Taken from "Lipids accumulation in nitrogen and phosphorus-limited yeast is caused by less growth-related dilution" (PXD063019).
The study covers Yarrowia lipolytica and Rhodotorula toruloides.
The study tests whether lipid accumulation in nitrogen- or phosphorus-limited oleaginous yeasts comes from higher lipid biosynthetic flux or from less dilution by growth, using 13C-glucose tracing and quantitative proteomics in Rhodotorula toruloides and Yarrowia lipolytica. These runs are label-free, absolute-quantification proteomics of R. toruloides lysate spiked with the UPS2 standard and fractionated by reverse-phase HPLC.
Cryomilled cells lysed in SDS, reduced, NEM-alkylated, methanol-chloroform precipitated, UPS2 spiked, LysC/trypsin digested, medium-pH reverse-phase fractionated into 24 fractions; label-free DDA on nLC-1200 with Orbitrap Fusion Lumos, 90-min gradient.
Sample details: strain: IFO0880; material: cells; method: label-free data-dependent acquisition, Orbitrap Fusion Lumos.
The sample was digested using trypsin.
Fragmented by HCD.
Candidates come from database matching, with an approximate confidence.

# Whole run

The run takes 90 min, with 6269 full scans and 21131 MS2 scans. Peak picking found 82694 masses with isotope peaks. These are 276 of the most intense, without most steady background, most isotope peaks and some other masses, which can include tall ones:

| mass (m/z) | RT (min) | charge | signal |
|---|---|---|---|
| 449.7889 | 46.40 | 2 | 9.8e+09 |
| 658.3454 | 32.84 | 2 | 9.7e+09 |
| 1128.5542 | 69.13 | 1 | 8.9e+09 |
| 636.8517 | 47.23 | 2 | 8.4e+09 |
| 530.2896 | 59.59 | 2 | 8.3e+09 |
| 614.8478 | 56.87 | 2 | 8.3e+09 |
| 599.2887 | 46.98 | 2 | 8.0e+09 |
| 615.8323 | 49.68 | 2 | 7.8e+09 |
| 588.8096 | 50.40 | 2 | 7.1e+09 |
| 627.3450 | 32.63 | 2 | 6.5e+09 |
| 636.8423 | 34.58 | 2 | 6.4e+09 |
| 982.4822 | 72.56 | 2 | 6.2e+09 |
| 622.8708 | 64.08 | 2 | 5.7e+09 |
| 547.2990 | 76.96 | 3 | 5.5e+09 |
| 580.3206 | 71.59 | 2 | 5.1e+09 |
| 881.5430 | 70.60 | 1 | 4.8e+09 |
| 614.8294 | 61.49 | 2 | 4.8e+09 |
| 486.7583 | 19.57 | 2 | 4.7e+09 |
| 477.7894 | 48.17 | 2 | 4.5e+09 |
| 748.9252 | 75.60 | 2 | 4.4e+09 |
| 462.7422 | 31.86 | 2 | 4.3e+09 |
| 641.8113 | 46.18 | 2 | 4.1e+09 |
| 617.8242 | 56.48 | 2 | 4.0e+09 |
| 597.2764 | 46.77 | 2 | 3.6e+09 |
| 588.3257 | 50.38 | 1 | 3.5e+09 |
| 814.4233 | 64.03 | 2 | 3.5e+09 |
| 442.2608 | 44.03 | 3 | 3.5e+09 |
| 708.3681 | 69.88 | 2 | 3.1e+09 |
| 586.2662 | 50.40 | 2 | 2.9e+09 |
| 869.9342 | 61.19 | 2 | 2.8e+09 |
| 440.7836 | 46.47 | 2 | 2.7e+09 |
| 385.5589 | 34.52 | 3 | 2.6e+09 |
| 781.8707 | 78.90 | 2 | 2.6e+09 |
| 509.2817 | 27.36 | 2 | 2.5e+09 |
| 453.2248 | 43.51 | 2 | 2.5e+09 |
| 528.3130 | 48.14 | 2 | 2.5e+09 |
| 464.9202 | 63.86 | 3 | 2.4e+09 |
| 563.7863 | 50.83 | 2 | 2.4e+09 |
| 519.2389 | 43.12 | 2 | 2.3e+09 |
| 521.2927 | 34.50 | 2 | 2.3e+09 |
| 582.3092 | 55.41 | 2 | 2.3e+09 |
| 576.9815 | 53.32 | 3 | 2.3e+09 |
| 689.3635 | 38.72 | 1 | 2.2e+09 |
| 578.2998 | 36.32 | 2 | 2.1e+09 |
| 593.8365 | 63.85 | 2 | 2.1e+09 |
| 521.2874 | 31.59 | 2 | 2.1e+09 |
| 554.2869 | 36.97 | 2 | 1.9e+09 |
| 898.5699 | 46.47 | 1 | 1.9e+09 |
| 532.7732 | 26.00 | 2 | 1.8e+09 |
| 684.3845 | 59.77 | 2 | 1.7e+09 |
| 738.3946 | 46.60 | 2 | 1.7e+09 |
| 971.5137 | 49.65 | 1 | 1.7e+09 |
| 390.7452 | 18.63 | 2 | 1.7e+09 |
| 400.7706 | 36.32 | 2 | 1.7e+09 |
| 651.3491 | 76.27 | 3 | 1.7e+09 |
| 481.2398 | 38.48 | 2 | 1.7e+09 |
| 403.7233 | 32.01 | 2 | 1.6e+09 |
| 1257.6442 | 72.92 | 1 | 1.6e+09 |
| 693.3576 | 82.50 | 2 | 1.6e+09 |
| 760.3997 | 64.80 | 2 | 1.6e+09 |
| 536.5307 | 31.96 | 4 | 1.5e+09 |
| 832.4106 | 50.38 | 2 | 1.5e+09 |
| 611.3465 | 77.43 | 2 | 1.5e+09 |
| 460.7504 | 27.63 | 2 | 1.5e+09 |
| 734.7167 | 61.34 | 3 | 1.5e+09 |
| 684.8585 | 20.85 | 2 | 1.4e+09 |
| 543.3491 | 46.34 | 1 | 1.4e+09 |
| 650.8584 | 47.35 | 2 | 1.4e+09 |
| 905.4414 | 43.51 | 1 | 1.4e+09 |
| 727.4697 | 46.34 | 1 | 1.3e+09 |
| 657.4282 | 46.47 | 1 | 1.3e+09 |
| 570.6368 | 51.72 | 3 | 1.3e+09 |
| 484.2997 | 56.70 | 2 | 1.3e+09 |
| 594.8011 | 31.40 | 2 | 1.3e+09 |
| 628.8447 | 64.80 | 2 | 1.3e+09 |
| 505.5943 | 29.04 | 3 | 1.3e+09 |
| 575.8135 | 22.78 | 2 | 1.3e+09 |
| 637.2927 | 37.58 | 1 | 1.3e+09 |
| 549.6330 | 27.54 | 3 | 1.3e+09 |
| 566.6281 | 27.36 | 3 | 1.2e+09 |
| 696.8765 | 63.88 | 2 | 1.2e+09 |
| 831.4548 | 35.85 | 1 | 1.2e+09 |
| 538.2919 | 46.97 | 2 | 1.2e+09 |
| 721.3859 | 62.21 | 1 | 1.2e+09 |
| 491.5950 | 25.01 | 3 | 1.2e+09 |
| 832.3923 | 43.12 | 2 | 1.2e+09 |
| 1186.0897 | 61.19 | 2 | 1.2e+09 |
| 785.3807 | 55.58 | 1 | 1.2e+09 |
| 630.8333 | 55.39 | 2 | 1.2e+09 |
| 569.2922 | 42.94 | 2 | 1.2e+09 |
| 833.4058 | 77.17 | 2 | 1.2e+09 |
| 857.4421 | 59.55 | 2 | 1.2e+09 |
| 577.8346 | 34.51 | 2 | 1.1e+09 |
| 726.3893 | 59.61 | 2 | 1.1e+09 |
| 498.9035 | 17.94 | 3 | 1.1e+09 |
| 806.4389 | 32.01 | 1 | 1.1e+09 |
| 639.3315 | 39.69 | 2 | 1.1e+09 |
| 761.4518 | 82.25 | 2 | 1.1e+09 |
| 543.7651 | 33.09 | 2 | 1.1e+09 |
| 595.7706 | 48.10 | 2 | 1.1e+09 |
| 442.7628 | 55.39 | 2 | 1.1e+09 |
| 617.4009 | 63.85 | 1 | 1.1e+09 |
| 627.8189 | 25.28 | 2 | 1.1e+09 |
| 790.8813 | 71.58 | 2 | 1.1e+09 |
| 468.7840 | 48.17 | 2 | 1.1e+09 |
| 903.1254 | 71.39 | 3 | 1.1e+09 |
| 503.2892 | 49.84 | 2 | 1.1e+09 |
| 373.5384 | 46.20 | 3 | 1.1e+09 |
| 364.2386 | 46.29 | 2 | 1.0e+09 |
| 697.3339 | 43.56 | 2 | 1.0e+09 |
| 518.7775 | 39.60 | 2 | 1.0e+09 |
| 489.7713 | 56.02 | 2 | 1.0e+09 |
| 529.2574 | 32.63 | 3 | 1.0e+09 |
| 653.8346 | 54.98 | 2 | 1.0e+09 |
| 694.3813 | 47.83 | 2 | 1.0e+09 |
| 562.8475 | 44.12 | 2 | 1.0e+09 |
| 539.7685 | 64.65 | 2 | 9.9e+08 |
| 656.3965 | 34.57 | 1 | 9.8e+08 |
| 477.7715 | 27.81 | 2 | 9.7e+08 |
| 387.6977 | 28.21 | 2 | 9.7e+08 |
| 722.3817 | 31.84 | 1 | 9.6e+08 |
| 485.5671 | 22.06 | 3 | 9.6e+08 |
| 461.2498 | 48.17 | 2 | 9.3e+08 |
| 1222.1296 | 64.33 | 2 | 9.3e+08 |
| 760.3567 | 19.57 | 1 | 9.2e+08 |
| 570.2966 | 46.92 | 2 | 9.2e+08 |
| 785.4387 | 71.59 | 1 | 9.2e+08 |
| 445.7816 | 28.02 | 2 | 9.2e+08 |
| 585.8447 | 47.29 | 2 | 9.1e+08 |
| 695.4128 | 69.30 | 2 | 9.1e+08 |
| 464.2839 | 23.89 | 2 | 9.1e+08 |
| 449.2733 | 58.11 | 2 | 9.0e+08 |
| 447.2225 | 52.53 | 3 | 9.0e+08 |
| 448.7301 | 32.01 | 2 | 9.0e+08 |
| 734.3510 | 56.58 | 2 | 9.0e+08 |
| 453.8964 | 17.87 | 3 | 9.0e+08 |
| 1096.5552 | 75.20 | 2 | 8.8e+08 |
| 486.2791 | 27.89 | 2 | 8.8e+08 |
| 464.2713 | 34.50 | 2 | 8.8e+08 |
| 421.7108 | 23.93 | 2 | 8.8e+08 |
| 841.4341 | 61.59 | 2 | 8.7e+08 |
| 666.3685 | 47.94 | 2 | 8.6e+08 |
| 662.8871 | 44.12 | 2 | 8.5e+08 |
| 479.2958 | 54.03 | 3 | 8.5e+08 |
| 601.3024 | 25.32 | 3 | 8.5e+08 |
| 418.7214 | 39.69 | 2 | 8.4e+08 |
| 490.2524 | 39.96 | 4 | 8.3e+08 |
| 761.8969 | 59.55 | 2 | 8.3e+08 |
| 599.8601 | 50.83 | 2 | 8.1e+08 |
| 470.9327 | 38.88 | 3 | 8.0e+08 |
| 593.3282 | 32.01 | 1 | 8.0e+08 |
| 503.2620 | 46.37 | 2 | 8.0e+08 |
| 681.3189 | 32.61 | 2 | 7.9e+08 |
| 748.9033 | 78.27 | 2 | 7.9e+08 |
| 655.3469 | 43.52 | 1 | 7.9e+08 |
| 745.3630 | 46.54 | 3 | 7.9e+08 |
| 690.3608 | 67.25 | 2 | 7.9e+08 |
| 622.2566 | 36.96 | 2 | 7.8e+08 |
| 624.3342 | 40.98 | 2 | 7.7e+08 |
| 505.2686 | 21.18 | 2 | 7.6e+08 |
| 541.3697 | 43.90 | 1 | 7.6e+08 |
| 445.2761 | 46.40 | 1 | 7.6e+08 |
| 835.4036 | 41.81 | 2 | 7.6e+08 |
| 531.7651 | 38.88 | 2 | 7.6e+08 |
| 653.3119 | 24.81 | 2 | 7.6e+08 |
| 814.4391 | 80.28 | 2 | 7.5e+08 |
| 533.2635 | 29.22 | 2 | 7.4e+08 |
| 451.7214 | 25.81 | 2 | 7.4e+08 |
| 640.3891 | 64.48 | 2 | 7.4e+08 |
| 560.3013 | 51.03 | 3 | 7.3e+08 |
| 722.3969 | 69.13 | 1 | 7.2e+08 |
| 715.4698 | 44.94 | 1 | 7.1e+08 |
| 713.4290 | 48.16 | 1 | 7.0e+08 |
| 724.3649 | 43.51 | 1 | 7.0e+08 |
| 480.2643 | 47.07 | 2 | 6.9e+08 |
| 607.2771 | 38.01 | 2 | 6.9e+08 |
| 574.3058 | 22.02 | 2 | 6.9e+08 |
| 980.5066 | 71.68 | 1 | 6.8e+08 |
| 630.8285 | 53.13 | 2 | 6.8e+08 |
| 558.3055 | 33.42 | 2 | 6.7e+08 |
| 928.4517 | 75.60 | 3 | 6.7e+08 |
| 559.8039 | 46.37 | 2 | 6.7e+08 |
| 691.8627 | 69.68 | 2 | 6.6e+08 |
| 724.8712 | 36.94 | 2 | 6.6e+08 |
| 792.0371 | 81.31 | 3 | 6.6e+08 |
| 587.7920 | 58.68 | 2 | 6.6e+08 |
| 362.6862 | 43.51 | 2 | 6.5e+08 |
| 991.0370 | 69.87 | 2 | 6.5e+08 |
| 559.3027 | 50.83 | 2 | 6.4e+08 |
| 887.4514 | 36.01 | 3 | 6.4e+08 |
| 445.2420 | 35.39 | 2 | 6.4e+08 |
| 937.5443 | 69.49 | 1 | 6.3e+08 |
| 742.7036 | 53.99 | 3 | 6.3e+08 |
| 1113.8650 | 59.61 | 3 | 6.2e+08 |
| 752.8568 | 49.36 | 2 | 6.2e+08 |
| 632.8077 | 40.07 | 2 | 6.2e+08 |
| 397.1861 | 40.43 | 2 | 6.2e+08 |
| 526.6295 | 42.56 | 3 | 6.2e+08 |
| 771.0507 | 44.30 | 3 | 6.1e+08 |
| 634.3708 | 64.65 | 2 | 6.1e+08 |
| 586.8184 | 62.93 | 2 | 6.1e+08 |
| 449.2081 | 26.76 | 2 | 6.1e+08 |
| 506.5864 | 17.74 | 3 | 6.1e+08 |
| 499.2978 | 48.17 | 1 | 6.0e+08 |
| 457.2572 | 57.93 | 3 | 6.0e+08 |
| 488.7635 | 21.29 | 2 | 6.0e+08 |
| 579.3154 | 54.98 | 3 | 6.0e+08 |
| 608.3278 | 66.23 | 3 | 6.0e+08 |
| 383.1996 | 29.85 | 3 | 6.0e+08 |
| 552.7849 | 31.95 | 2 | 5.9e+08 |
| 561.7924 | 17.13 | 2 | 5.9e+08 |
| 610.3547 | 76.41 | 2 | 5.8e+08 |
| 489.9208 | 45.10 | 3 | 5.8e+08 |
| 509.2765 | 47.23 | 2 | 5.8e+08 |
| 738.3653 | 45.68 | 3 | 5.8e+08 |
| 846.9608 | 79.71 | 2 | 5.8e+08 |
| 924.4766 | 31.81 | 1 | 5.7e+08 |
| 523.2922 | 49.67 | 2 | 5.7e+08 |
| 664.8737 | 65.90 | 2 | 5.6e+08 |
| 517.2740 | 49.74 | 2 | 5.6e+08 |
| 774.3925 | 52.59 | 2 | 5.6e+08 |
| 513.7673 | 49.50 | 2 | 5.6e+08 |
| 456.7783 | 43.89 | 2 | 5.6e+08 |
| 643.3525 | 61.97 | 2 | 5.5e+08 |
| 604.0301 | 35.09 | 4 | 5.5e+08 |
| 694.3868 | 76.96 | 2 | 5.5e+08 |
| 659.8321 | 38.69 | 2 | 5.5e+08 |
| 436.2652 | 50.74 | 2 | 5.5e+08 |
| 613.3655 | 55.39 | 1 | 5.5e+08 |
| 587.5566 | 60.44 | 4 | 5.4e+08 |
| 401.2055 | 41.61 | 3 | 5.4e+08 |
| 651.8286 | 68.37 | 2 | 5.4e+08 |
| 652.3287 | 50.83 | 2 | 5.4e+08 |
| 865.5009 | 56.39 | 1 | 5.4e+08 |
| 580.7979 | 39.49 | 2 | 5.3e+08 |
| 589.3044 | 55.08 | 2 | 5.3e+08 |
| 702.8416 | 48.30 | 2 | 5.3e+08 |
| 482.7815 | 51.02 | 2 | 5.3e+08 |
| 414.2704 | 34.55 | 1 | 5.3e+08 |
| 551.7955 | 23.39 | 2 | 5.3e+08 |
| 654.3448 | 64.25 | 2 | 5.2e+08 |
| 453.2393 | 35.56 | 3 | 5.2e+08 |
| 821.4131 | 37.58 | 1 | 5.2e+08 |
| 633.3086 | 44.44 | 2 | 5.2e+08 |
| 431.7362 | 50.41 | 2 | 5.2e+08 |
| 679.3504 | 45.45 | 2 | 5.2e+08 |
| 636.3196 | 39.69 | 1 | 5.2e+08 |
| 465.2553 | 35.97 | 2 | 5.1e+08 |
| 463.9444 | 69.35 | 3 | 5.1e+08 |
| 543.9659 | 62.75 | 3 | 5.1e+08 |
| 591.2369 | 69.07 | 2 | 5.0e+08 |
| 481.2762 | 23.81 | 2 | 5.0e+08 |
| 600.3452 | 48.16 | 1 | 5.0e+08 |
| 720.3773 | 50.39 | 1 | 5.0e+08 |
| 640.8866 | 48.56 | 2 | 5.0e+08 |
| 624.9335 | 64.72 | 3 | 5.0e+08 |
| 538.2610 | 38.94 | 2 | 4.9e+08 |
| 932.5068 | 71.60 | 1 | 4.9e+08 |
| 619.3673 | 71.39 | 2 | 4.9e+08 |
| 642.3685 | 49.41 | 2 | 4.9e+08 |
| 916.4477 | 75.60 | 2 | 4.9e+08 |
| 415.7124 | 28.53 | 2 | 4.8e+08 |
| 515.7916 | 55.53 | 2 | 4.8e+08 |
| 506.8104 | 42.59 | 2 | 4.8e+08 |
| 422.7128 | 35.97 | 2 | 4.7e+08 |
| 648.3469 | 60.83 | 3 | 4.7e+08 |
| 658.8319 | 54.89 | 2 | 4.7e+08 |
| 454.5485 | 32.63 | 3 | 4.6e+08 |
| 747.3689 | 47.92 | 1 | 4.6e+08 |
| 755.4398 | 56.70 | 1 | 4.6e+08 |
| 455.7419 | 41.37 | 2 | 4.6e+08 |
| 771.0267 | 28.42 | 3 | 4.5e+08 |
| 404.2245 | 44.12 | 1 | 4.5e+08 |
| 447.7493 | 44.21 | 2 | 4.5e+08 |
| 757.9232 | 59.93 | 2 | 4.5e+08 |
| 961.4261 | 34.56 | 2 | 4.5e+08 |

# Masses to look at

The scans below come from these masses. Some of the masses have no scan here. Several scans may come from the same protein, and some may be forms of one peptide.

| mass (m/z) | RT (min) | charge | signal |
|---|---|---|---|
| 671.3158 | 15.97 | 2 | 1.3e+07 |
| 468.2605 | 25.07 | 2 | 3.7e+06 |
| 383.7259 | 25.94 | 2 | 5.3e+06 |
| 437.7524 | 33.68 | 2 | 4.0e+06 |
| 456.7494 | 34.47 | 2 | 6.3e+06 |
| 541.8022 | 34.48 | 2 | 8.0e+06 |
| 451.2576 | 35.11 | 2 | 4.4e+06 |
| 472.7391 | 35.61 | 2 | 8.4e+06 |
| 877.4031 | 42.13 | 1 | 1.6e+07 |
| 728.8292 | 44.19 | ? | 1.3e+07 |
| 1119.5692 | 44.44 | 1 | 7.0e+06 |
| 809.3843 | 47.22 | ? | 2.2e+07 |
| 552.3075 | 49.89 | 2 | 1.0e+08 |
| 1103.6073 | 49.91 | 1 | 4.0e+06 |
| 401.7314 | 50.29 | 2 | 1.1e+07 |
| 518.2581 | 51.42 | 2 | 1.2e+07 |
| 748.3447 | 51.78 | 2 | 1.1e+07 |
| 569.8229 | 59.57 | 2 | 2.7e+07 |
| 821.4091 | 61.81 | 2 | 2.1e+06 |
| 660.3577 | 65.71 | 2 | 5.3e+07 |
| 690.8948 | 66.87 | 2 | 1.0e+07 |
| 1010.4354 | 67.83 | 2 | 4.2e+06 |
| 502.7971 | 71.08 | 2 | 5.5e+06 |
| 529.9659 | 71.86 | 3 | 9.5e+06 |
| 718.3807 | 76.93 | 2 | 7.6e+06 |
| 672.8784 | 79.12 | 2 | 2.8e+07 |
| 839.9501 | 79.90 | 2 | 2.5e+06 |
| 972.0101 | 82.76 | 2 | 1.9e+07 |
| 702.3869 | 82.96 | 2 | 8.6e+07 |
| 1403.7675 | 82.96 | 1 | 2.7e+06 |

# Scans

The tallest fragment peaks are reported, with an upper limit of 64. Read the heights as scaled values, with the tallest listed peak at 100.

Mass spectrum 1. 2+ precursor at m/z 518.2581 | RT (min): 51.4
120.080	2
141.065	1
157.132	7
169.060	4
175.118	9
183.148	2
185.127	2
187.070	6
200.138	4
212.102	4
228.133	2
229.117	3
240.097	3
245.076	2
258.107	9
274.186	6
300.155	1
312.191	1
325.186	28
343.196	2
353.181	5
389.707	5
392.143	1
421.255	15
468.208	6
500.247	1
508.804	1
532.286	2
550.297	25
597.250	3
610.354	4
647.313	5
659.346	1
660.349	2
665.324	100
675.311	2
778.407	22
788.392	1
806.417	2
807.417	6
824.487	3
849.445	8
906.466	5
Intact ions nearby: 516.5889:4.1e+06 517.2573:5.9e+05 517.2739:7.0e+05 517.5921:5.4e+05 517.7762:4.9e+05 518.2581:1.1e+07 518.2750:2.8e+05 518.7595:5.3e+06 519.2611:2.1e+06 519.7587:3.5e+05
Marked peaks:
Imm-F 120.080
int(AI-CO) 157.132
b2-H2O 169.060
y1 175.118
int(AI) 185.127
b2 187.070
int(ID) 229.117
b3-H2O 240.097
int(DE) 245.076
b3 258.107
y2 274.186
int(AID) 300.155
b4-H2O 353.181
y6 2+ 389.707
int(DEF) 392.143
y3 421.255
b5-H2O 468.208
y4-H2O 532.286
y4 550.297
b6-H2O 597.250
y5-H2O 647.313
y5 665.324
y6 778.407
y7 849.445
y8 906.466
Top candidate: EGAIDEFVR
Estimated confidence: firm, 99%
Could also be: -
From: Mitochondrial carrier domain-containing protein (AAT19DRAFT_9695, A0A2T0A0P0)

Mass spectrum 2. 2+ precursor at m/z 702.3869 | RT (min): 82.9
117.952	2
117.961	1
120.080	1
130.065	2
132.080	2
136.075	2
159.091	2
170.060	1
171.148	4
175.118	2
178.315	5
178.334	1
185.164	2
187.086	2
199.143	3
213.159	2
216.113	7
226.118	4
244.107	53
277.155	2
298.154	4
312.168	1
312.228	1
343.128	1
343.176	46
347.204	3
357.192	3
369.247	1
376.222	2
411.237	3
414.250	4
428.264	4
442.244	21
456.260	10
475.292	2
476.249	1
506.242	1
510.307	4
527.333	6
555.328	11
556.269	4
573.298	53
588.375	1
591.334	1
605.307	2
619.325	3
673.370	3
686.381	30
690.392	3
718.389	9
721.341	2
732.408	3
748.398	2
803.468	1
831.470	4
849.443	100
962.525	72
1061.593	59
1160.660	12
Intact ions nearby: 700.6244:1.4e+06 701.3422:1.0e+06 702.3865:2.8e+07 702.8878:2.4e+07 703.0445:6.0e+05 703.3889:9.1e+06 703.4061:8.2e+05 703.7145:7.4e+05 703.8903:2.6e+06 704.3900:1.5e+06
Marked peaks:
Imm-Y 136.075
Imm-W 159.091
int(VV-CO) 171.148
y1 175.118
int(VL-CO) 185.164
int(VV) 199.143
int(VL) 213.159
a2 216.113
b2 244.107
int(LY) 277.155
int(VVL) 312.228
b3 343.176
y3 347.204
int(VLY) 376.222
a4 414.250
b4 442.244
int(VVLY) 475.292
y4 476.249
a5 527.333
b5 555.328
y5-NH3 556.269
y5 573.298
y6 686.381
a6 690.392
b6 718.389
b7 831.470
y7 849.443
y8 962.525
y9 1061.593
y10 1160.660
Top candidate: GWVVLYIPEATR
Estimated confidence: firm, 99%
Could also be: -
From: Small ribosomal subunit protein mS29 (AAT19DRAFT_16410, A0A2T0A3E7)

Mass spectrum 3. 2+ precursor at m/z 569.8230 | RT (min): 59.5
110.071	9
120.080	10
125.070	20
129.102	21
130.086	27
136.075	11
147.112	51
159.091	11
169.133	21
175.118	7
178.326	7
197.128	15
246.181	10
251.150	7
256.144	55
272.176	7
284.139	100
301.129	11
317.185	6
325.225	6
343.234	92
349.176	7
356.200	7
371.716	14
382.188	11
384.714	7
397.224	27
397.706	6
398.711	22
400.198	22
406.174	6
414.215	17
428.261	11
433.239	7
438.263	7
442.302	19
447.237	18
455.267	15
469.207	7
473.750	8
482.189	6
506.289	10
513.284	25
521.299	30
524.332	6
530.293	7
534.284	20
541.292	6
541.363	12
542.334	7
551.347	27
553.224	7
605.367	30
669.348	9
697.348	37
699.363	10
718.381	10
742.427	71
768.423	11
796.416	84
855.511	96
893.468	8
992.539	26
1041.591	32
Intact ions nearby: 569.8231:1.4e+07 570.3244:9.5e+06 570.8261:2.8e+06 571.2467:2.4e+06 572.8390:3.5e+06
Marked peaks: no assignments
Top candidate: unknown

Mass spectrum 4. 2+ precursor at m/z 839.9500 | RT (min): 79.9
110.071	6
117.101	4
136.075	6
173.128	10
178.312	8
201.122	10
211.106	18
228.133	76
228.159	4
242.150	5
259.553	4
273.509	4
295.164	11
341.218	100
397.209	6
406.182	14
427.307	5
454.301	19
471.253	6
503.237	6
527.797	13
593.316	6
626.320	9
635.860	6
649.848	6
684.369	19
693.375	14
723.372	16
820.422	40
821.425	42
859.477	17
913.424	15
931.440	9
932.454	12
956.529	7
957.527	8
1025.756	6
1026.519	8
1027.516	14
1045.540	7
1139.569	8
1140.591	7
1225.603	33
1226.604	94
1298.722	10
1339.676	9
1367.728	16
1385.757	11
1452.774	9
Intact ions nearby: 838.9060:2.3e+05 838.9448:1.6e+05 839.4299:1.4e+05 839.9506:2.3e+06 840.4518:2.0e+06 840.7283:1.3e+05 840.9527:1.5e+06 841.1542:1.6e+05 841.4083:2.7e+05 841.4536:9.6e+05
Marked peaks:
Imm-H 110.071
Imm-Y 136.075
int(SI-CO) 173.128
int(SI) 201.122
b2-NH3 211.106
b2 228.133
int(QL) 242.150
y2 295.164
b3 341.218
int(PGHN) 406.182
b4 454.301
int(PGHNP) 503.237
y5 626.320
y6 723.372
y7 820.422
y7 M+1 821.425
b8 859.477
b9 956.529
y11 1225.603
Top candidate: VQLLPGHNPPPFSIY
Estimated confidence: firm, 99%
Could also be: -
From: BY PROTMAP: gi|472585940|gb|EMS23482.1| Bestrophin/UPF0187 protein [Rhodosporidium toruloides NP11] gi|647395662|emb|CDR37264.1| RHTO0S02e12706g1_1 [Rhodosporidium toruloides] (FGENESH: predicted gene_5.138, A0A0K3CDQ6)

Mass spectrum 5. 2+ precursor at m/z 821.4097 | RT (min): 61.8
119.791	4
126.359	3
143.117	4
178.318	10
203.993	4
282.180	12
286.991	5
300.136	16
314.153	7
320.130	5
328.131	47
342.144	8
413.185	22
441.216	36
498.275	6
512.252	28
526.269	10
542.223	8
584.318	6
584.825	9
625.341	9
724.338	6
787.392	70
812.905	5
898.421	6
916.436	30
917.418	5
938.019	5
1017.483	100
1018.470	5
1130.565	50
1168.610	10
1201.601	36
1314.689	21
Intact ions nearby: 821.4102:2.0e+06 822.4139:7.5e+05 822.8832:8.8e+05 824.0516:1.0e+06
Marked peaks:
a2 300.136
b2 328.131
int(C(nem)LA) 413.185
b3 441.216
b4 512.252
int(C(nem)LAI) 526.269
int(PNAGSD) 542.223
b5 625.341
y8 787.392
y9-H2O 898.421
y9 916.436
y10 1017.483
y11 1130.565
y12 1201.601
y13 1314.689
Top candidate: VC(nem)LAITEPNAGSDVK
Estimated confidence: good, 90%
Could also be: -
From: Putative acyl-CoA dehydrogenase (FGENESH: predicted gene_3.214, A0A0K3CB97)

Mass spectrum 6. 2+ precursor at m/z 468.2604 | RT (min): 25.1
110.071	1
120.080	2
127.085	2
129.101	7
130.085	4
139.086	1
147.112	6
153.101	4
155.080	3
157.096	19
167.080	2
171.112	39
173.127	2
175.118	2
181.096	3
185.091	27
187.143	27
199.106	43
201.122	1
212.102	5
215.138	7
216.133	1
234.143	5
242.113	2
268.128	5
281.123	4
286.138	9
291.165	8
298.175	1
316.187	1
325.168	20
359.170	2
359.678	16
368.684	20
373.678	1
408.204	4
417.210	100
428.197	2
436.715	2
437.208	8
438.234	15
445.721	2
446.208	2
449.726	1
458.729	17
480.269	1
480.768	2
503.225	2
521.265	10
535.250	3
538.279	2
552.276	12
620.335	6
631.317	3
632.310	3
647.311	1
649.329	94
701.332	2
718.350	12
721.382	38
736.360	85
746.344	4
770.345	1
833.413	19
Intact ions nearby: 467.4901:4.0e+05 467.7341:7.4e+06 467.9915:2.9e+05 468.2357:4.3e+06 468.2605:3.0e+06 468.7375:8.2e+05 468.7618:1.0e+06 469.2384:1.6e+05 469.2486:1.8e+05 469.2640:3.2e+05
Marked peaks:
y1 175.118
a2 187.143
b2 215.138
b3-H2O 298.175
b3 316.187
y4-NH3 417.210
y5 521.265
y6 620.335
y7 721.382
Top candidate: TITVSSATR
Estimated confidence: speculative, 35%
Could also be: -
From: Uncharacterized protein (FGENESH: predicted gene_2.360, A0A0K3C9Y6), if the peptide is right
Likely also present: TPSPNFGSK/2 at m/z 467.73, with y1 147.112, b2 199.106, y2 234.143, b3 286.138, y3 291.165, y4 438.234, y5 552.276, y6 649.329, y7 736.360, y8 833.413

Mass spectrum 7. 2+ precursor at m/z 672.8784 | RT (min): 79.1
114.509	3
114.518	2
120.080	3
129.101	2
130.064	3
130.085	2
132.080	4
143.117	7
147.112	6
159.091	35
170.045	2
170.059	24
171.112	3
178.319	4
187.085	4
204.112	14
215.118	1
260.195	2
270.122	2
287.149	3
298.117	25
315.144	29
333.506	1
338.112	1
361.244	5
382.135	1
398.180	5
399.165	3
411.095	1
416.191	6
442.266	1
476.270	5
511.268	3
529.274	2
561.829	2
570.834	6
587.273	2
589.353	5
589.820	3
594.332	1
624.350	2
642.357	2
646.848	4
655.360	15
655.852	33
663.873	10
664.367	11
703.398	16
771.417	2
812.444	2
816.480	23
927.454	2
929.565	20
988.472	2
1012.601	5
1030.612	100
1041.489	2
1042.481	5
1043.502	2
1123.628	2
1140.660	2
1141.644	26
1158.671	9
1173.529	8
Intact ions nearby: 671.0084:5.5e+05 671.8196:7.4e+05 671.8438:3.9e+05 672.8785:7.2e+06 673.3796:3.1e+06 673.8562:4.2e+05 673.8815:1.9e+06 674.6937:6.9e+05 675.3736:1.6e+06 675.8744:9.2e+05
Marked peaks:
y1-H2O 129.101
y1-NH3 130.085
y1 147.112
Imm-W 159.091
y2 260.195
a2 287.149
b2-NH3 298.117
b2 315.144
y3 361.244
b3-H2O 398.180
b3-NH3 399.165
b3 416.191
int(TLLN) 442.266
y4 476.270
b4-H2O 511.268
b4 529.274
y10-H2O 2+ 570.834
y5 589.353
b5-H2O 624.350
b5 642.357
p-H2O 2+ 663.873
p-NH3 2+ 664.367
y6 703.398
y7 816.480
y8 929.565
y9-H2O 1012.601
y9 1030.612
y10-H2O 1140.660
y10-NH3 1141.644
y10 1158.671
Top candidate: WQTLLNLDTIK
Estimated confidence: firm, 99%
Could also be: -
From: Putative WD-repeat protein (FGENESH: predicted gene_6.534, A0A0K3CKL5)

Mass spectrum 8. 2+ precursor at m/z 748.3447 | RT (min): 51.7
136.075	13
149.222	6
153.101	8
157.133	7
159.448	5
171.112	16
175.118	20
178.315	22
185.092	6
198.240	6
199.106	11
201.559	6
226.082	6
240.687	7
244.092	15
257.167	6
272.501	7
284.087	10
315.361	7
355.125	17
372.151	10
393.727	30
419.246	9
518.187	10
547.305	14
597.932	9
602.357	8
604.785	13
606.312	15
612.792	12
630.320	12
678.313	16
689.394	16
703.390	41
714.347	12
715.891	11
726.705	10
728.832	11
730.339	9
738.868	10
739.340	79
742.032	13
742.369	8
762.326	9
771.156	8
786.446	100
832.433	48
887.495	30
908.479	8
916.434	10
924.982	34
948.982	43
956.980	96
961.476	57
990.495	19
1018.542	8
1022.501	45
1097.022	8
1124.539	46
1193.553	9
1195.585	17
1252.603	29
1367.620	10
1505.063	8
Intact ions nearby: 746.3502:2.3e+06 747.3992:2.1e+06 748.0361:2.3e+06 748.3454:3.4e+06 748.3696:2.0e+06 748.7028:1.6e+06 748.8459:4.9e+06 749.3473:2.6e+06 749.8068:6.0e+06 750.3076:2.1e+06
Marked peaks:
Imm-Y 136.075
y1 175.118
b2-H2O 226.082
b2 244.092
b3-NH3 284.087
b4-NH3 355.125
b4 372.151
y3 419.246
b5-NH3 518.187
y4 547.305
y6 703.390
p-H2O 2+ 739.340
y7 832.433
y8 961.476
y9 1124.539
y10 1195.585
y11 1252.603
y12 1367.620
Top candidate: QDGAYEEGVQMLR
Estimated confidence: firm, 99%
Could also be: -
From: Uncharacterized protein (FGENESH: predicted gene_2.360, A0A0K3C9Y6)

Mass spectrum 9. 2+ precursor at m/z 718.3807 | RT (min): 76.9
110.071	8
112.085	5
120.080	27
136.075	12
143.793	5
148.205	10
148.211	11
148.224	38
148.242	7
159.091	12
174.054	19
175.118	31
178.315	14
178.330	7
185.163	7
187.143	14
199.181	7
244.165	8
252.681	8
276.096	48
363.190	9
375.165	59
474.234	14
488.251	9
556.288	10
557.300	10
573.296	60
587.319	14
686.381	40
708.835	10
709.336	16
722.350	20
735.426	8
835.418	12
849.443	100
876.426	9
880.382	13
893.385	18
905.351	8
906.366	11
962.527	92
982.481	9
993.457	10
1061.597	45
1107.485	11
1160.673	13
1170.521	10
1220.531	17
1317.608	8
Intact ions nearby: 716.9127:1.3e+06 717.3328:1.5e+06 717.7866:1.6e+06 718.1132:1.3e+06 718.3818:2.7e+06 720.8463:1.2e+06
Compared with scan 2, this peptide measures about 31.99 Da heavier. The peaks in common include that scan's y1, y5, y6, y7, y8, y9 and y10. Shifted by that mass: that scan's b2 to 276.096, b3 to 375.165, b4 to 474.234, b5 to 587.319.
Marked peaks:
Imm-R-NH3 112.085
Imm-Y 136.075
Imm-W 159.091
y1 175.118
b2 276.096
b3 375.165
b4 474.234
y5 573.296
b5 587.319
y6 686.381
y7 849.443
y8 962.527
y9 1061.597
y10 1160.673
Top candidate: GW(diox)VVLYIPEATR
Estimated confidence: good, 90%
Could also be: -
From: Small ribosomal subunit protein mS29 (AAT19DRAFT_16410, A0A2T0A3E7)

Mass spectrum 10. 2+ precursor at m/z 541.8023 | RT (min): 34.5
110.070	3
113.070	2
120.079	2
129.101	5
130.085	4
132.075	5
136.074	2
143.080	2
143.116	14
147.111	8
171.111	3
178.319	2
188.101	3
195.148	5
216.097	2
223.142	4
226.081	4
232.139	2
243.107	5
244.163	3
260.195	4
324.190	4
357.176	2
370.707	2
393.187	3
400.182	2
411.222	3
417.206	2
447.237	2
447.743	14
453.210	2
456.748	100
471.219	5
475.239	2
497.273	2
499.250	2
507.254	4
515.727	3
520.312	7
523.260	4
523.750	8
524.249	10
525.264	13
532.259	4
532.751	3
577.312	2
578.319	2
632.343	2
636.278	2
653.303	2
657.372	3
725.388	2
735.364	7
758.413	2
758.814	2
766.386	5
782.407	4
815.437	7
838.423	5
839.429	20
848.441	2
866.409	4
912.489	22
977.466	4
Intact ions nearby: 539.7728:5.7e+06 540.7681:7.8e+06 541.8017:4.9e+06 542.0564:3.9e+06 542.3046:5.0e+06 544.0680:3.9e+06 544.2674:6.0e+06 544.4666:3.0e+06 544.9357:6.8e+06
Marked peaks:
Imm-H 110.070
y1-H2O 129.101
y1-NH3 130.085
Imm-Y 136.074
a2 143.116
y1 147.111
b2 171.111
y2 260.195
y6-H2O 2+ 370.707
int(PGTH) 393.187
y8-H2O 2+ 447.743
y8 2+ 456.748
y4 520.312
int(PGTHPY) 653.303
y5 657.372
y6 758.413
y7 815.437
y8 912.489
Top candidate: GLPGTHPYLK
Estimated confidence: good, 95%
Could also be: -
From: Uncharacterized protein (AAT19DRAFT_13476, A0A2T0AEP0)

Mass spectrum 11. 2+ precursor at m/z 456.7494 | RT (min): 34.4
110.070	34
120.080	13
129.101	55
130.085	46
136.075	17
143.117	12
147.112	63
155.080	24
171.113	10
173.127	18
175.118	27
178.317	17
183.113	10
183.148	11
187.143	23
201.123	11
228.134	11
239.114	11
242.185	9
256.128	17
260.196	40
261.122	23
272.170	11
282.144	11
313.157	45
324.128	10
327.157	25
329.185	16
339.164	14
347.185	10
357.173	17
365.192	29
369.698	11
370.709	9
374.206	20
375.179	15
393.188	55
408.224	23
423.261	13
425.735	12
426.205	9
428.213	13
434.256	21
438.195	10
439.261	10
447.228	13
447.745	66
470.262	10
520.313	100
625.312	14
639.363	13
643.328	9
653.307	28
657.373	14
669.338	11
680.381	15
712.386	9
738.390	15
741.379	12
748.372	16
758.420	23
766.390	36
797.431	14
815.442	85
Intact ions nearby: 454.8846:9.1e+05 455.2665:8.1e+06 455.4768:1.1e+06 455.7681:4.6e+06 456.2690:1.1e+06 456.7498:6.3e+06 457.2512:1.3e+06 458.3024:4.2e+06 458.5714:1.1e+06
Relative to scan 10, the neutral mass is about 170.11 Da lighter. The two peak together, so the shorter may have broken off the longer in the ion source. Shared peaks include scan 10's y1, y2, y4, y5, y6 and y7.
Marked peaks:
Imm-H 110.070
y1-H2O 129.101
y1-NH3 130.085
Imm-Y 136.075
y1 147.112
b2 155.080
a3 228.134
int(TH) 239.114
y2-H2O 242.185
b3 256.128
y2 260.196
int(PY) 261.122
b6 2+ 327.157
y5 2+ 329.185
a4 365.192
y6-H2O 2+ 370.709
int(PYL) 374.206
b4-H2O 375.179
b4 393.188
y7 2+ 408.224
y3 423.261
p-H2O 2+ 447.745
y4 520.313
a6 625.312
b6 653.307
y5 657.373
a7 738.390
b7-H2O 748.372
y6 758.420
b7 766.390
y7-H2O 797.431
y7 815.442
Top candidate: PGTHPYLK
Estimated confidence: firm, 99%
Could also be: -
From: Uncharacterized protein (AAT19DRAFT_13476, A0A2T0AEP0)

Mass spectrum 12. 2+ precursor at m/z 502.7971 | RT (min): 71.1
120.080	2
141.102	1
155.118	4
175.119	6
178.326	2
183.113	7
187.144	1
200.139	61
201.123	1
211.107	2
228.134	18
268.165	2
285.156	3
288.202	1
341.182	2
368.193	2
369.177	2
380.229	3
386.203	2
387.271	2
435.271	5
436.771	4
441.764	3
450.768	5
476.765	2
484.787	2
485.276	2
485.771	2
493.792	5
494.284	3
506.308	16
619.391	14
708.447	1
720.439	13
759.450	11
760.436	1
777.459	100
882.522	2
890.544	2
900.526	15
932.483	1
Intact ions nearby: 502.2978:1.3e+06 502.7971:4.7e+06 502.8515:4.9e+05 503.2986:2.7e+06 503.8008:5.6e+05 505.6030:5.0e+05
Marked peaks:
Imm-F 120.080
y1 175.119
a2 200.139
b2-NH3 211.107
b2 228.134
b3 285.156
y2 288.202
b4-H2O 368.193
b4-NH3 369.177
y7-H2O 2+ 380.229
b4 386.203
y3 435.271
y8-H2O 2+ 436.771
p-H2O 2+ 493.792
p-NH3 2+ 494.284
y4 506.308
y5 619.391
y6 720.439
y7-H2O 759.450
y7-NH3 760.436
y7 777.459
y8 890.544
Top candidate: NLGTLAFLR
Estimated confidence: firm, 99%
Could also be: -
From: Putative WD-repeat protein (FGENESH: predicted gene_6.534, A0A0K3CKL5)

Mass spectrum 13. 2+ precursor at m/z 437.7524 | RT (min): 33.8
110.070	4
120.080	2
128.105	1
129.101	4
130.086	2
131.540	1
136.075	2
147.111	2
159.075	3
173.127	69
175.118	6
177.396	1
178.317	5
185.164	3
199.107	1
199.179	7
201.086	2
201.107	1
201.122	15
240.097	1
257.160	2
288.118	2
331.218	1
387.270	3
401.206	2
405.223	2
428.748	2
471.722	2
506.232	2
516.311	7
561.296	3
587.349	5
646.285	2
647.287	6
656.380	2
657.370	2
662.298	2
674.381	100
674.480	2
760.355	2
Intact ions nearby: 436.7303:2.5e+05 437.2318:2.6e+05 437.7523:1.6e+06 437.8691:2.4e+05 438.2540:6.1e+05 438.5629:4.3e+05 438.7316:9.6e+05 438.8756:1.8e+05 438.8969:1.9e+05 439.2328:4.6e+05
Marked peaks:
int(SA) 159.075
a2 173.127
y1 175.118
int(AE) 201.086
b2 201.122
y2-NH3 257.160
int(SAE) 288.118
y3 387.270
p-H2O 2+ 428.748
y4 516.311
y5 587.349
y6 674.381
Top candidate: TVSAELVR
Estimated confidence: good, 85%
Could also be: -
From: Uncharacterized protein (FGENESH: predicted gene_2.360, A0A0K3C9Y6)

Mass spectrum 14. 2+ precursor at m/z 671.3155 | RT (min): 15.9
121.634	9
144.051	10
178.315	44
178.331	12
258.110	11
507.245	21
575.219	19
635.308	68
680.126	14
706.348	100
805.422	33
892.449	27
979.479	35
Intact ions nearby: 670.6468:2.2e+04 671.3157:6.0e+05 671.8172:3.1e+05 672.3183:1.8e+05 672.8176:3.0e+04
Marked peaks:
y5 507.245
y7 635.308
y8 706.348
y9 805.422
y10 892.449
y11 979.479
Top candidate: SSSTSSVAGATSGSR
Estimated confidence: good, 90%
Could also be: -
From: Complexed with Cdc5 protein Cwf19 (FGENESH: predicted gene_15.24, A0A0K3CQB7)

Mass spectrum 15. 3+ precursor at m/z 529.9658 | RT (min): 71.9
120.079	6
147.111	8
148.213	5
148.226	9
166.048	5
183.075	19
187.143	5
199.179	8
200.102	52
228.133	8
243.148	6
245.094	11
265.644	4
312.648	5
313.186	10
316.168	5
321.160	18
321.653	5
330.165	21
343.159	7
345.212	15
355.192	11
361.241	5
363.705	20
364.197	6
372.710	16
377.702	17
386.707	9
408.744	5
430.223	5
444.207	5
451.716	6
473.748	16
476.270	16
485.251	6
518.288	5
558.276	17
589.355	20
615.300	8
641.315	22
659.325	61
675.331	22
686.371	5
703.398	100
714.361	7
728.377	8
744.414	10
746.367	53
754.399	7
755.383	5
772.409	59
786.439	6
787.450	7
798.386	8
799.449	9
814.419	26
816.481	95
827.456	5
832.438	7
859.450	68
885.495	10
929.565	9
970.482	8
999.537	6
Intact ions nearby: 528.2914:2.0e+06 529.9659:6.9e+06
Compared with scan 7, the neutral mass is about 243.13 Da heavier. Shared peaks include scan 7's y1, y3, y4, y5, y6, y7 and y8. Shifted by that mass: scan 7's b2 to 558.276 (b4 here), b3 to 659.325 (b5 here), b4 to 772.409 (b6 here), b5 to 885.495 (b7 here).
Marked peaks:
y1 147.111
int(LN) 228.133
b5-H2O 2+ 321.160
b5-NH3 2+ 321.653
b5 2+ 330.165
int(NLD) 343.159
y3 361.241
b6-H2O 2+ 377.702
b6 2+ 386.707
y7 2+ 408.744
b3 430.223
int(NLDT) 444.207
y4 476.270
b4 558.276
y5 589.355
b5-H2O 641.315
b5 659.325
y6-NH3 686.371
y6 703.398
a6 744.414
b6-H2O 754.399
b6-NH3 755.383
b6 772.409
y7-NH3 799.449
y7 816.481
b7 885.495
y8 929.565
b8 999.537
Top candidate: SRWQTLLNLDTIK
Estimated confidence: firm, 99%
Could also be: -
From: Putative WD-repeat protein (FGENESH: predicted gene_6.534, A0A0K3CKL5)

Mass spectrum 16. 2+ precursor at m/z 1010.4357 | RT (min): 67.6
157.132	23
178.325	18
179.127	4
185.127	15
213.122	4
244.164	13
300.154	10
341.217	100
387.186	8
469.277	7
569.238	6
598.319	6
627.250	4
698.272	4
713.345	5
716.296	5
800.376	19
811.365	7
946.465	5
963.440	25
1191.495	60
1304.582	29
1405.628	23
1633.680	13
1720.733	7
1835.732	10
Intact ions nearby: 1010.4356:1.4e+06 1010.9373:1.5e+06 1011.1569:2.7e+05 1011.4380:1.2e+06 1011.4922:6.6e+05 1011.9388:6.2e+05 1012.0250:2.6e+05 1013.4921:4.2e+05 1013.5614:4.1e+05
Marked peaks:
a2 157.132
b2 185.127
y2 244.164
b3 300.154
y3 341.217
b4 387.186
y5 469.277
y6 598.319
b6-H2O 698.272
y7 713.345
b6 716.296
y8 800.376
b7-H2O 811.365
y9 963.440
y10 1191.495
y11 1304.582
y12 1405.628
y13 1633.680
y14 1720.733
y15 1835.732
Top candidate: ALDSC(nem)TLC(nem)YSDEGAPPK
Estimated confidence: firm, 99%
Could also be: -
From: Complexed with Cdc5 protein Cwf19 (FGENESH: predicted gene_15.24, A0A0K3CQB7)

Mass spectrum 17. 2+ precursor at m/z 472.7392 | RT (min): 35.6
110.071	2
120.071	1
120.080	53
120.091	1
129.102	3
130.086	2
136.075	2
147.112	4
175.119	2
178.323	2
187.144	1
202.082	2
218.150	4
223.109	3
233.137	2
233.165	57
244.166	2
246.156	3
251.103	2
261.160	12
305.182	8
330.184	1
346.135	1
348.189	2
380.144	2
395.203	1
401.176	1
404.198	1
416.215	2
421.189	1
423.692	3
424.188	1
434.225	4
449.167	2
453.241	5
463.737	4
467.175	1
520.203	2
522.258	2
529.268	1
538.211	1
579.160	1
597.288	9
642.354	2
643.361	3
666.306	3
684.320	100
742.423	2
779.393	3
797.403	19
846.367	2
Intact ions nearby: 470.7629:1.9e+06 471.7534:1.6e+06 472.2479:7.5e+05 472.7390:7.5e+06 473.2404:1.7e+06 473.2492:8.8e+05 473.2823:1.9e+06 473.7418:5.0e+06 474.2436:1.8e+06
Marked peaks:
Imm-F 120.080
y1-H2O 129.102
y1-NH3 130.086
Imm-Y 136.075
y1 147.112
y2 218.150
int(SY-CO) 223.109
a2 233.165
int(SY) 251.103
b2 261.160
y3 305.182
b3-H2O 330.184
b3 348.189
int(SYE) 380.144
y4-H2O 416.215
y4 434.225
p-H2O 2+ 463.737
int(SYES) 467.175
y5 597.288
y6-H2O 666.306
y6 684.320
y7-H2O 779.393
y7 797.403
Top candidate: FLSYESAK
Estimated confidence: firm, 99%
Could also be: -
From: Mitochondrial carrier domain-containing protein (AAT19DRAFT_9695, A0A2T0A0P0)

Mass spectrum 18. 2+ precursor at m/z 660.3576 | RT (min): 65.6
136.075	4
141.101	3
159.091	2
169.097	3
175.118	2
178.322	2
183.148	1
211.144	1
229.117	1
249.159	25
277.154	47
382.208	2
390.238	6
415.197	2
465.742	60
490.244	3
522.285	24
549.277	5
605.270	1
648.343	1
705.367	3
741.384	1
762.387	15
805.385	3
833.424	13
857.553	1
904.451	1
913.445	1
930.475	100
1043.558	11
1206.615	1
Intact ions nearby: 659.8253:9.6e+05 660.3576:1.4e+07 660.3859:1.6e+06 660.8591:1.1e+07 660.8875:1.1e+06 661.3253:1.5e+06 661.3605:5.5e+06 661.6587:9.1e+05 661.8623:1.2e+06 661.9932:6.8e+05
Marked peaks:
Imm-Y 136.075
int(PA-CO) 141.101
Imm-W 159.091
int(PA) 169.097
y1 175.118
int(LP-CO) 183.148
int(LP) 211.144
a2 249.159
b2 277.154
int(PAGGV) 382.208
b3 390.238
y9 2+ 465.742
y10 2+ 522.285
y4 549.277
y5 648.343
y6 705.367
y7 762.387
y8 833.424
y9-NH3 913.445
y9 930.475
y10 1043.558
y11 1206.615
Top candidate: LYLPAGGVSTWR
Estimated confidence: firm, 99%
Could also be: -
From: FGENESH: predicted gene_4.13 protein (FGENESH: predicted gene_4.13, A0A0K3CGT2)

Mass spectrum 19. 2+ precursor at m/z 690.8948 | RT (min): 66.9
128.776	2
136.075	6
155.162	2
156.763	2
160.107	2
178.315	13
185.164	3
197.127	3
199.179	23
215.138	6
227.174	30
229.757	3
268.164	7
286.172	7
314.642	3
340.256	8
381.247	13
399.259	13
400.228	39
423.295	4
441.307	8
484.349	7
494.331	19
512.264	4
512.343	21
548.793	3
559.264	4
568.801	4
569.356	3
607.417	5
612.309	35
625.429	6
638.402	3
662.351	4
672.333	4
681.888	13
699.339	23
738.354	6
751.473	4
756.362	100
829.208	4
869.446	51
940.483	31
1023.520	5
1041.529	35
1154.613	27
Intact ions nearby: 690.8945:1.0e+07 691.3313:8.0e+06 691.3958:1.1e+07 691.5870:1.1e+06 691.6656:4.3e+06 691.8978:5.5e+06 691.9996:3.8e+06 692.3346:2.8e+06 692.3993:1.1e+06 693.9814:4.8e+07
Marked peaks:
int(LT-H2O) 197.127
a2 199.179
int(LT) 215.138
b2 227.174
b3 340.256
int(ILTA) 399.259
y4 400.228
b4-H2O 423.295
b4 441.307
a5 484.349
b5-H2O 494.331
y11-H2O 2+ 512.264
b5 512.343
y12-H2O 2+ 568.801
b6-H2O 607.417
y6 612.309
b6 625.429
p-H2O 2+ 681.888
y7 699.339
y8-H2O 738.354
b8-H2O 751.473
y8 756.362
y9 869.446
y10 940.483
y11-H2O 1023.520
y11 1041.529
y12 1154.613
Top candidate: IILTALGSPDPAGR
Estimated confidence: tentative, 50%
Could also be: LILTALGSPDPAGR, tentative, 50%
From: PrpF protein (FGENESH: predicted gene_16.120, A0A0K3CQF9)

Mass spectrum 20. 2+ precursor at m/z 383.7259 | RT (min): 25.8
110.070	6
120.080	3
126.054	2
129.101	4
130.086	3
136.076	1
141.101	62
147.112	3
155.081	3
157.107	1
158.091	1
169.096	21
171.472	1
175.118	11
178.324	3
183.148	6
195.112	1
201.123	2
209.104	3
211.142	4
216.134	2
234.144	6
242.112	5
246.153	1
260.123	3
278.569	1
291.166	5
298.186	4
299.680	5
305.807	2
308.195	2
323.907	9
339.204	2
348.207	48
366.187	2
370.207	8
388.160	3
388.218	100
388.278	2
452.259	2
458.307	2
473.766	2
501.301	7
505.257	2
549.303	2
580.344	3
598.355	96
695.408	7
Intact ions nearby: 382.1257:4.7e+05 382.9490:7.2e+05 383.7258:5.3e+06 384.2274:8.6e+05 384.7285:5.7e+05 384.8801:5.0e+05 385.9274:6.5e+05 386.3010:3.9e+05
Marked peaks:
y1-H2O 129.101
y1-NH3 130.086
a2 141.101
y1 147.112
int(PG) 155.081
b2 169.096
int(PL-CO) 183.148
int(PP) 195.112
int(PL) 211.142
y2-H2O 216.134
y2 234.144
int(PGS) 242.112
y3 291.166
y6 2+ 299.680
int(PPL) 308.195
y7-H2O 2+ 339.204
y7 2+ 348.207
y4-H2O 370.207
y4 388.218
y5 501.301
int(PPLPGS) 549.303
y6-H2O 580.344
y6 598.355
y7 695.408
Top candidate: APPLPGSK
Estimated confidence: firm, 99%
Could also be: -
From: Small ribosomal subunit protein mS29 (AAT19DRAFT_16410, A0A2T0A3E7)

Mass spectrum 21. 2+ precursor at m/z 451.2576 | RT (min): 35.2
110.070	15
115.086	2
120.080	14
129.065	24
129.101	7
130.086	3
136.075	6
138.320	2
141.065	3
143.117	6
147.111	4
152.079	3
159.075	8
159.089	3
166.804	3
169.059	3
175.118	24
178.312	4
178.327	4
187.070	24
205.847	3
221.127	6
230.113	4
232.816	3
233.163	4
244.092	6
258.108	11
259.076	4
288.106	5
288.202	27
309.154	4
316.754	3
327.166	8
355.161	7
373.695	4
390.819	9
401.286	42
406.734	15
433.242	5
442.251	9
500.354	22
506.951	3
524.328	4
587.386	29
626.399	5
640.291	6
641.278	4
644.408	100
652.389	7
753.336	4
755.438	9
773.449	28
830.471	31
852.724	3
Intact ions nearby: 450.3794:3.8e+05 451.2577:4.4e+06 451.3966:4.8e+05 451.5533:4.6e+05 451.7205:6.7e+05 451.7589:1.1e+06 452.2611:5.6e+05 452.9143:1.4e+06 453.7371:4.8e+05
Marked peaks:
b2 129.065
int(GE-CO) 159.075
int(GE-H2O) 169.059
y1 175.118
int(GE) 187.070
a3 230.113
int(GEG) 244.092
b3 258.108
y2 288.202
y3 401.286
y8-H2O 2+ 406.734
p-H2O 2+ 442.251
y4 500.354
y5 587.386
y6-H2O 626.399
y6 644.408
y7-H2O 755.438
y7 773.449
y8 830.471
Top candidate: AGEGSVLIR
Estimated confidence: firm, 99%
Could also be: -
From: Protein PBN1 (FGENESH: predicted gene_7.34, A0A0K3CFS3)

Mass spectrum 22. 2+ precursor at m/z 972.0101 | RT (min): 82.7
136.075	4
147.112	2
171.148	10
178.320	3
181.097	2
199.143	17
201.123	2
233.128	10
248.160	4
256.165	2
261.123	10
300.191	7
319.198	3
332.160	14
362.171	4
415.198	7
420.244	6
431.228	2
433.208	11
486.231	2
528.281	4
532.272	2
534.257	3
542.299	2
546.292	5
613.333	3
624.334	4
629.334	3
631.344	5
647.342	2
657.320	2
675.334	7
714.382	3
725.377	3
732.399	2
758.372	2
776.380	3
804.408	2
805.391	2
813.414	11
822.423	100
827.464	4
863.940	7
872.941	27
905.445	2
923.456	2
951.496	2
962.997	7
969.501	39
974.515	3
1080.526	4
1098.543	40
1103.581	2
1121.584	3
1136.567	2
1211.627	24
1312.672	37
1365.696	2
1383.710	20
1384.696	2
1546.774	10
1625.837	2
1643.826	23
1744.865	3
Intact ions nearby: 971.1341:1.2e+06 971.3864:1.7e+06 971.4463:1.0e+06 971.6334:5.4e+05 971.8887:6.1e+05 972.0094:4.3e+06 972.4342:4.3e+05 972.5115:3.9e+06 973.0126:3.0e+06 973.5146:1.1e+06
Marked peaks:
Imm-Y 136.075
y1 147.112
a2 171.148
b2 199.143
int(VT) 201.123
int(PY-CO) 233.128
y2 248.160
int(PY) 261.123
b3 300.191
y3 319.198
int(PYA) 332.160
int(TPY) 362.171
y4 420.244
int(TPYA) 433.208
b5-H2O 542.299
int(PYATL) 546.292
b6-H2O 613.333
y6 624.334
b6 631.344
int(PYATLE) 675.334
b7-H2O 714.382
y7 725.377
y15-H2O 2+ 813.414
b8-H2O 827.464
y16-H2O 2+ 863.940
y16 2+ 872.941
y9-H2O 951.496
p-H2O 2+ 962.997
y9 969.501
b9 974.515
y10-H2O 1080.526
y10 1098.543
b10-H2O 1103.581
b10 1121.584
y11 1211.627
y12 1312.672
y13-H2O 1365.696
y13 1383.710
y14 1546.774
y15 1643.826
y16 1744.865
Top candidate: VVTPYATLEFPTGFTATK
Estimated confidence: firm, 99%
Could also be: -
From: Putative WD-repeat protein (FGENESH: predicted gene_6.534, A0A0K3CKL5)

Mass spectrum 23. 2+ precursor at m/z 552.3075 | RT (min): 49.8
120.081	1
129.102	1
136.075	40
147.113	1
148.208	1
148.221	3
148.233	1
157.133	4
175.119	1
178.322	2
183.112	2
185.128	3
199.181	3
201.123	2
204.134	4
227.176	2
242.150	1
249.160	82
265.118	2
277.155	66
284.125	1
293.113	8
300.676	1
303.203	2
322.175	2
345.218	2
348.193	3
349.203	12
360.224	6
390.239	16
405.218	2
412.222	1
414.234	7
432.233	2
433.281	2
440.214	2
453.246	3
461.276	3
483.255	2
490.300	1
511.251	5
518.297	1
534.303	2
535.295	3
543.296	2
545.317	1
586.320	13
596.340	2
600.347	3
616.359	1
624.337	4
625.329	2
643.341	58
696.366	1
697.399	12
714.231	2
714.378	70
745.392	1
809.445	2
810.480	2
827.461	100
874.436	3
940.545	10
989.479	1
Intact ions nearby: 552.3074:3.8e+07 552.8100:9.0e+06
Marked peaks:
y1-H2O 129.102
Imm-Y 136.075
y1 147.113
int(LA-CO) 157.133
int(LA) 185.128
int(LL-CO) 199.181
y2 204.134
int(LL) 227.176
int(LAG) 242.150
a2 249.160
b2 277.155
int(GPE) 284.125
y3 303.203
y7 2+ 322.175
y4 360.224
b3 390.239
y9 2+ 414.234
a4 433.281
int(PEGVG) 440.214
b4 461.276
a5 490.300
b5 518.297
y6 586.320
y7-H2O 625.329
y7 643.341
y8-H2O 696.366
y8 714.378
y9-H2O 809.445
y9 827.461
y10 940.545
Top candidate: YLLAGPEGVGK
Estimated confidence: firm, 99%
Could also be: -
From: Small ribosomal subunit protein mS29 (AAT19DRAFT_16410, A0A2T0A3E7)

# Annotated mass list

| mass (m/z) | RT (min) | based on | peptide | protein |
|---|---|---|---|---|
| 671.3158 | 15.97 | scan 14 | SSSTSSVAGATSGSR | Complexed with Cdc5 protein Cwf19 (A0A0K3CQB7) |
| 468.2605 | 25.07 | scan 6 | TITVSSATR (only a guess) | Uncharacterized protein (A0A0K3C9Y6), if the peptide is right |
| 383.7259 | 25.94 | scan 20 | APPLPGSK | Small ribosomal subunit protein mS29 (A0A2T0A3E7) |
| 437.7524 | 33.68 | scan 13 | TVSAELVR | Uncharacterized protein (A0A0K3C9Y6) |
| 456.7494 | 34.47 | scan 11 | PGTHPYLK | Uncharacterized protein (A0A2T0AEP0) |
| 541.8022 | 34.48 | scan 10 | GLPGTHPYLK | Uncharacterized protein (A0A2T0AEP0) |
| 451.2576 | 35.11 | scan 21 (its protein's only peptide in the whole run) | AGEGSVLIR | Protein PBN1 (A0A0K3CFS3) (rests on one peptide) |
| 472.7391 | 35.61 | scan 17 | FLSYESAK | Mitochondrial carrier domain-containing protein (A0A2T0A0P0) |
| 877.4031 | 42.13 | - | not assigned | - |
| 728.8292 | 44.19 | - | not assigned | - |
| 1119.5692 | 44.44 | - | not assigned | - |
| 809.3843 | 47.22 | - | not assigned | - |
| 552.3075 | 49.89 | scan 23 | YLLAGPEGVGK | Small ribosomal subunit protein mS29 (A0A2T0A3E7) |
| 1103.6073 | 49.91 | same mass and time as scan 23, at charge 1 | YLLAGPEGVGK | Small ribosomal subunit protein mS29 (A0A2T0A3E7) |
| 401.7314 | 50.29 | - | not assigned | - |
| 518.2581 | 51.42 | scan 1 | EGAIDEFVR | Mitochondrial carrier domain-containing protein (A0A2T0A0P0) |
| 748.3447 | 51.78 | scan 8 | QDGAYEEGVQMLR | Uncharacterized protein (A0A0K3C9Y6) |
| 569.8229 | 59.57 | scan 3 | not assigned | - |
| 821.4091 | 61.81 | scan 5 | VC(nem)LAITEPNAGSDVK | Putative acyl-CoA dehydrogenase (A0A0K3CB97) |
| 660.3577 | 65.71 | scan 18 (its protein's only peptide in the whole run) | LYLPAGGVSTWR | FGENESH: predicted gene_4.13 protein (A0A0K3CGT2) (rests on one peptide) |
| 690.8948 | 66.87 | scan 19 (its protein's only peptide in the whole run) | IILTALGSPDPAGR (I or L uncertain) | PrpF protein (A0A0K3CQF9) (rests on one peptide) |
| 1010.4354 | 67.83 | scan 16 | ALDSC(nem)TLC(nem)YSDEGAPPK | Complexed with Cdc5 protein Cwf19 (A0A0K3CQB7) |
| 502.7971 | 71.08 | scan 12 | NLGTLAFLR | Putative WD-repeat protein (A0A0K3CKL5) |
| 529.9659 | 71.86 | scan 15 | SRWQTLLNLDTIK | Putative WD-repeat protein (A0A0K3CKL5) |
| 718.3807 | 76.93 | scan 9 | GW(diox)VVLYIPEATR | Small ribosomal subunit protein mS29 (A0A2T0A3E7) |
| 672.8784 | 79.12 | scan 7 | WQTLLNLDTIK | Putative WD-repeat protein (A0A0K3CKL5) |
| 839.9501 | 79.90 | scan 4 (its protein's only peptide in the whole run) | VQLLPGHNPPPFSIY | BY PROTMAP: gi|472585940|gb|EMS23482.1| Bestrophin/UPF0187 protein [Rhodosporidium toruloides NP11] gi|647395662|emb|CDR37264.1| RHTO0S02e12706g1_1 [Rhodosporidium toruloides] (A0A0K3CDQ6) (rests on one peptide) |
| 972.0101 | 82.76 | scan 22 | VVTPYATLEFPTGFTATK | Putative WD-repeat protein (A0A0K3CKL5) |
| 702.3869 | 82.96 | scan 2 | GWVVLYIPEATR | Small ribosomal subunit protein mS29 (A0A2T0A3E7) |
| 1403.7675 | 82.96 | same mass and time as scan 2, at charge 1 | GWVVLYIPEATR | Small ribosomal subunit protein mS29 (A0A2T0A3E7) |

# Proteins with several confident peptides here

- Scans 1 and 17: 2 peptides of Mitochondrial carrier domain-containing protein (AAT19DRAFT_9695, A0A2T0A0P0). These scans cover residues 239-247 and 533-540 of its 762 residues.
- Scans 2, 9, 20 and 23: 3 peptides of Small ribosomal subunit protein mS29 (AAT19DRAFT_16410, A0A2T0A3E7). These scans cover residues 28-35, 152-162 and 177-188 of its 445 residues.
- Scans 7, 12, 15 and 22: 4 peptides of Putative WD-repeat protein (FGENESH: predicted gene_6.534, A0A0K3CKL5). These scans cover residues 236-253, 815-827 and 999-1007 of its 1012 residues.
- Scans 8 and 13: 2 peptides of Uncharacterized protein (FGENESH: predicted gene_2.360, A0A0K3C9Y6). These scans cover residues 235-242 and 663-675 of its 686 residues. Scan 6 may belong here too.
- Scans 10 and 11: 2 peptides of Uncharacterized protein (AAT19DRAFT_13476, A0A2T0AEP0). These scans cover residues 196-205 of its 507 residues.
- Scans 14 and 16: 2 peptides of Complexed with Cdc5 protein Cwf19 (FGENESH: predicted gene_15.24, A0A0K3CQB7). These scans cover residues 349-363 and 616-632 of its 872 residues.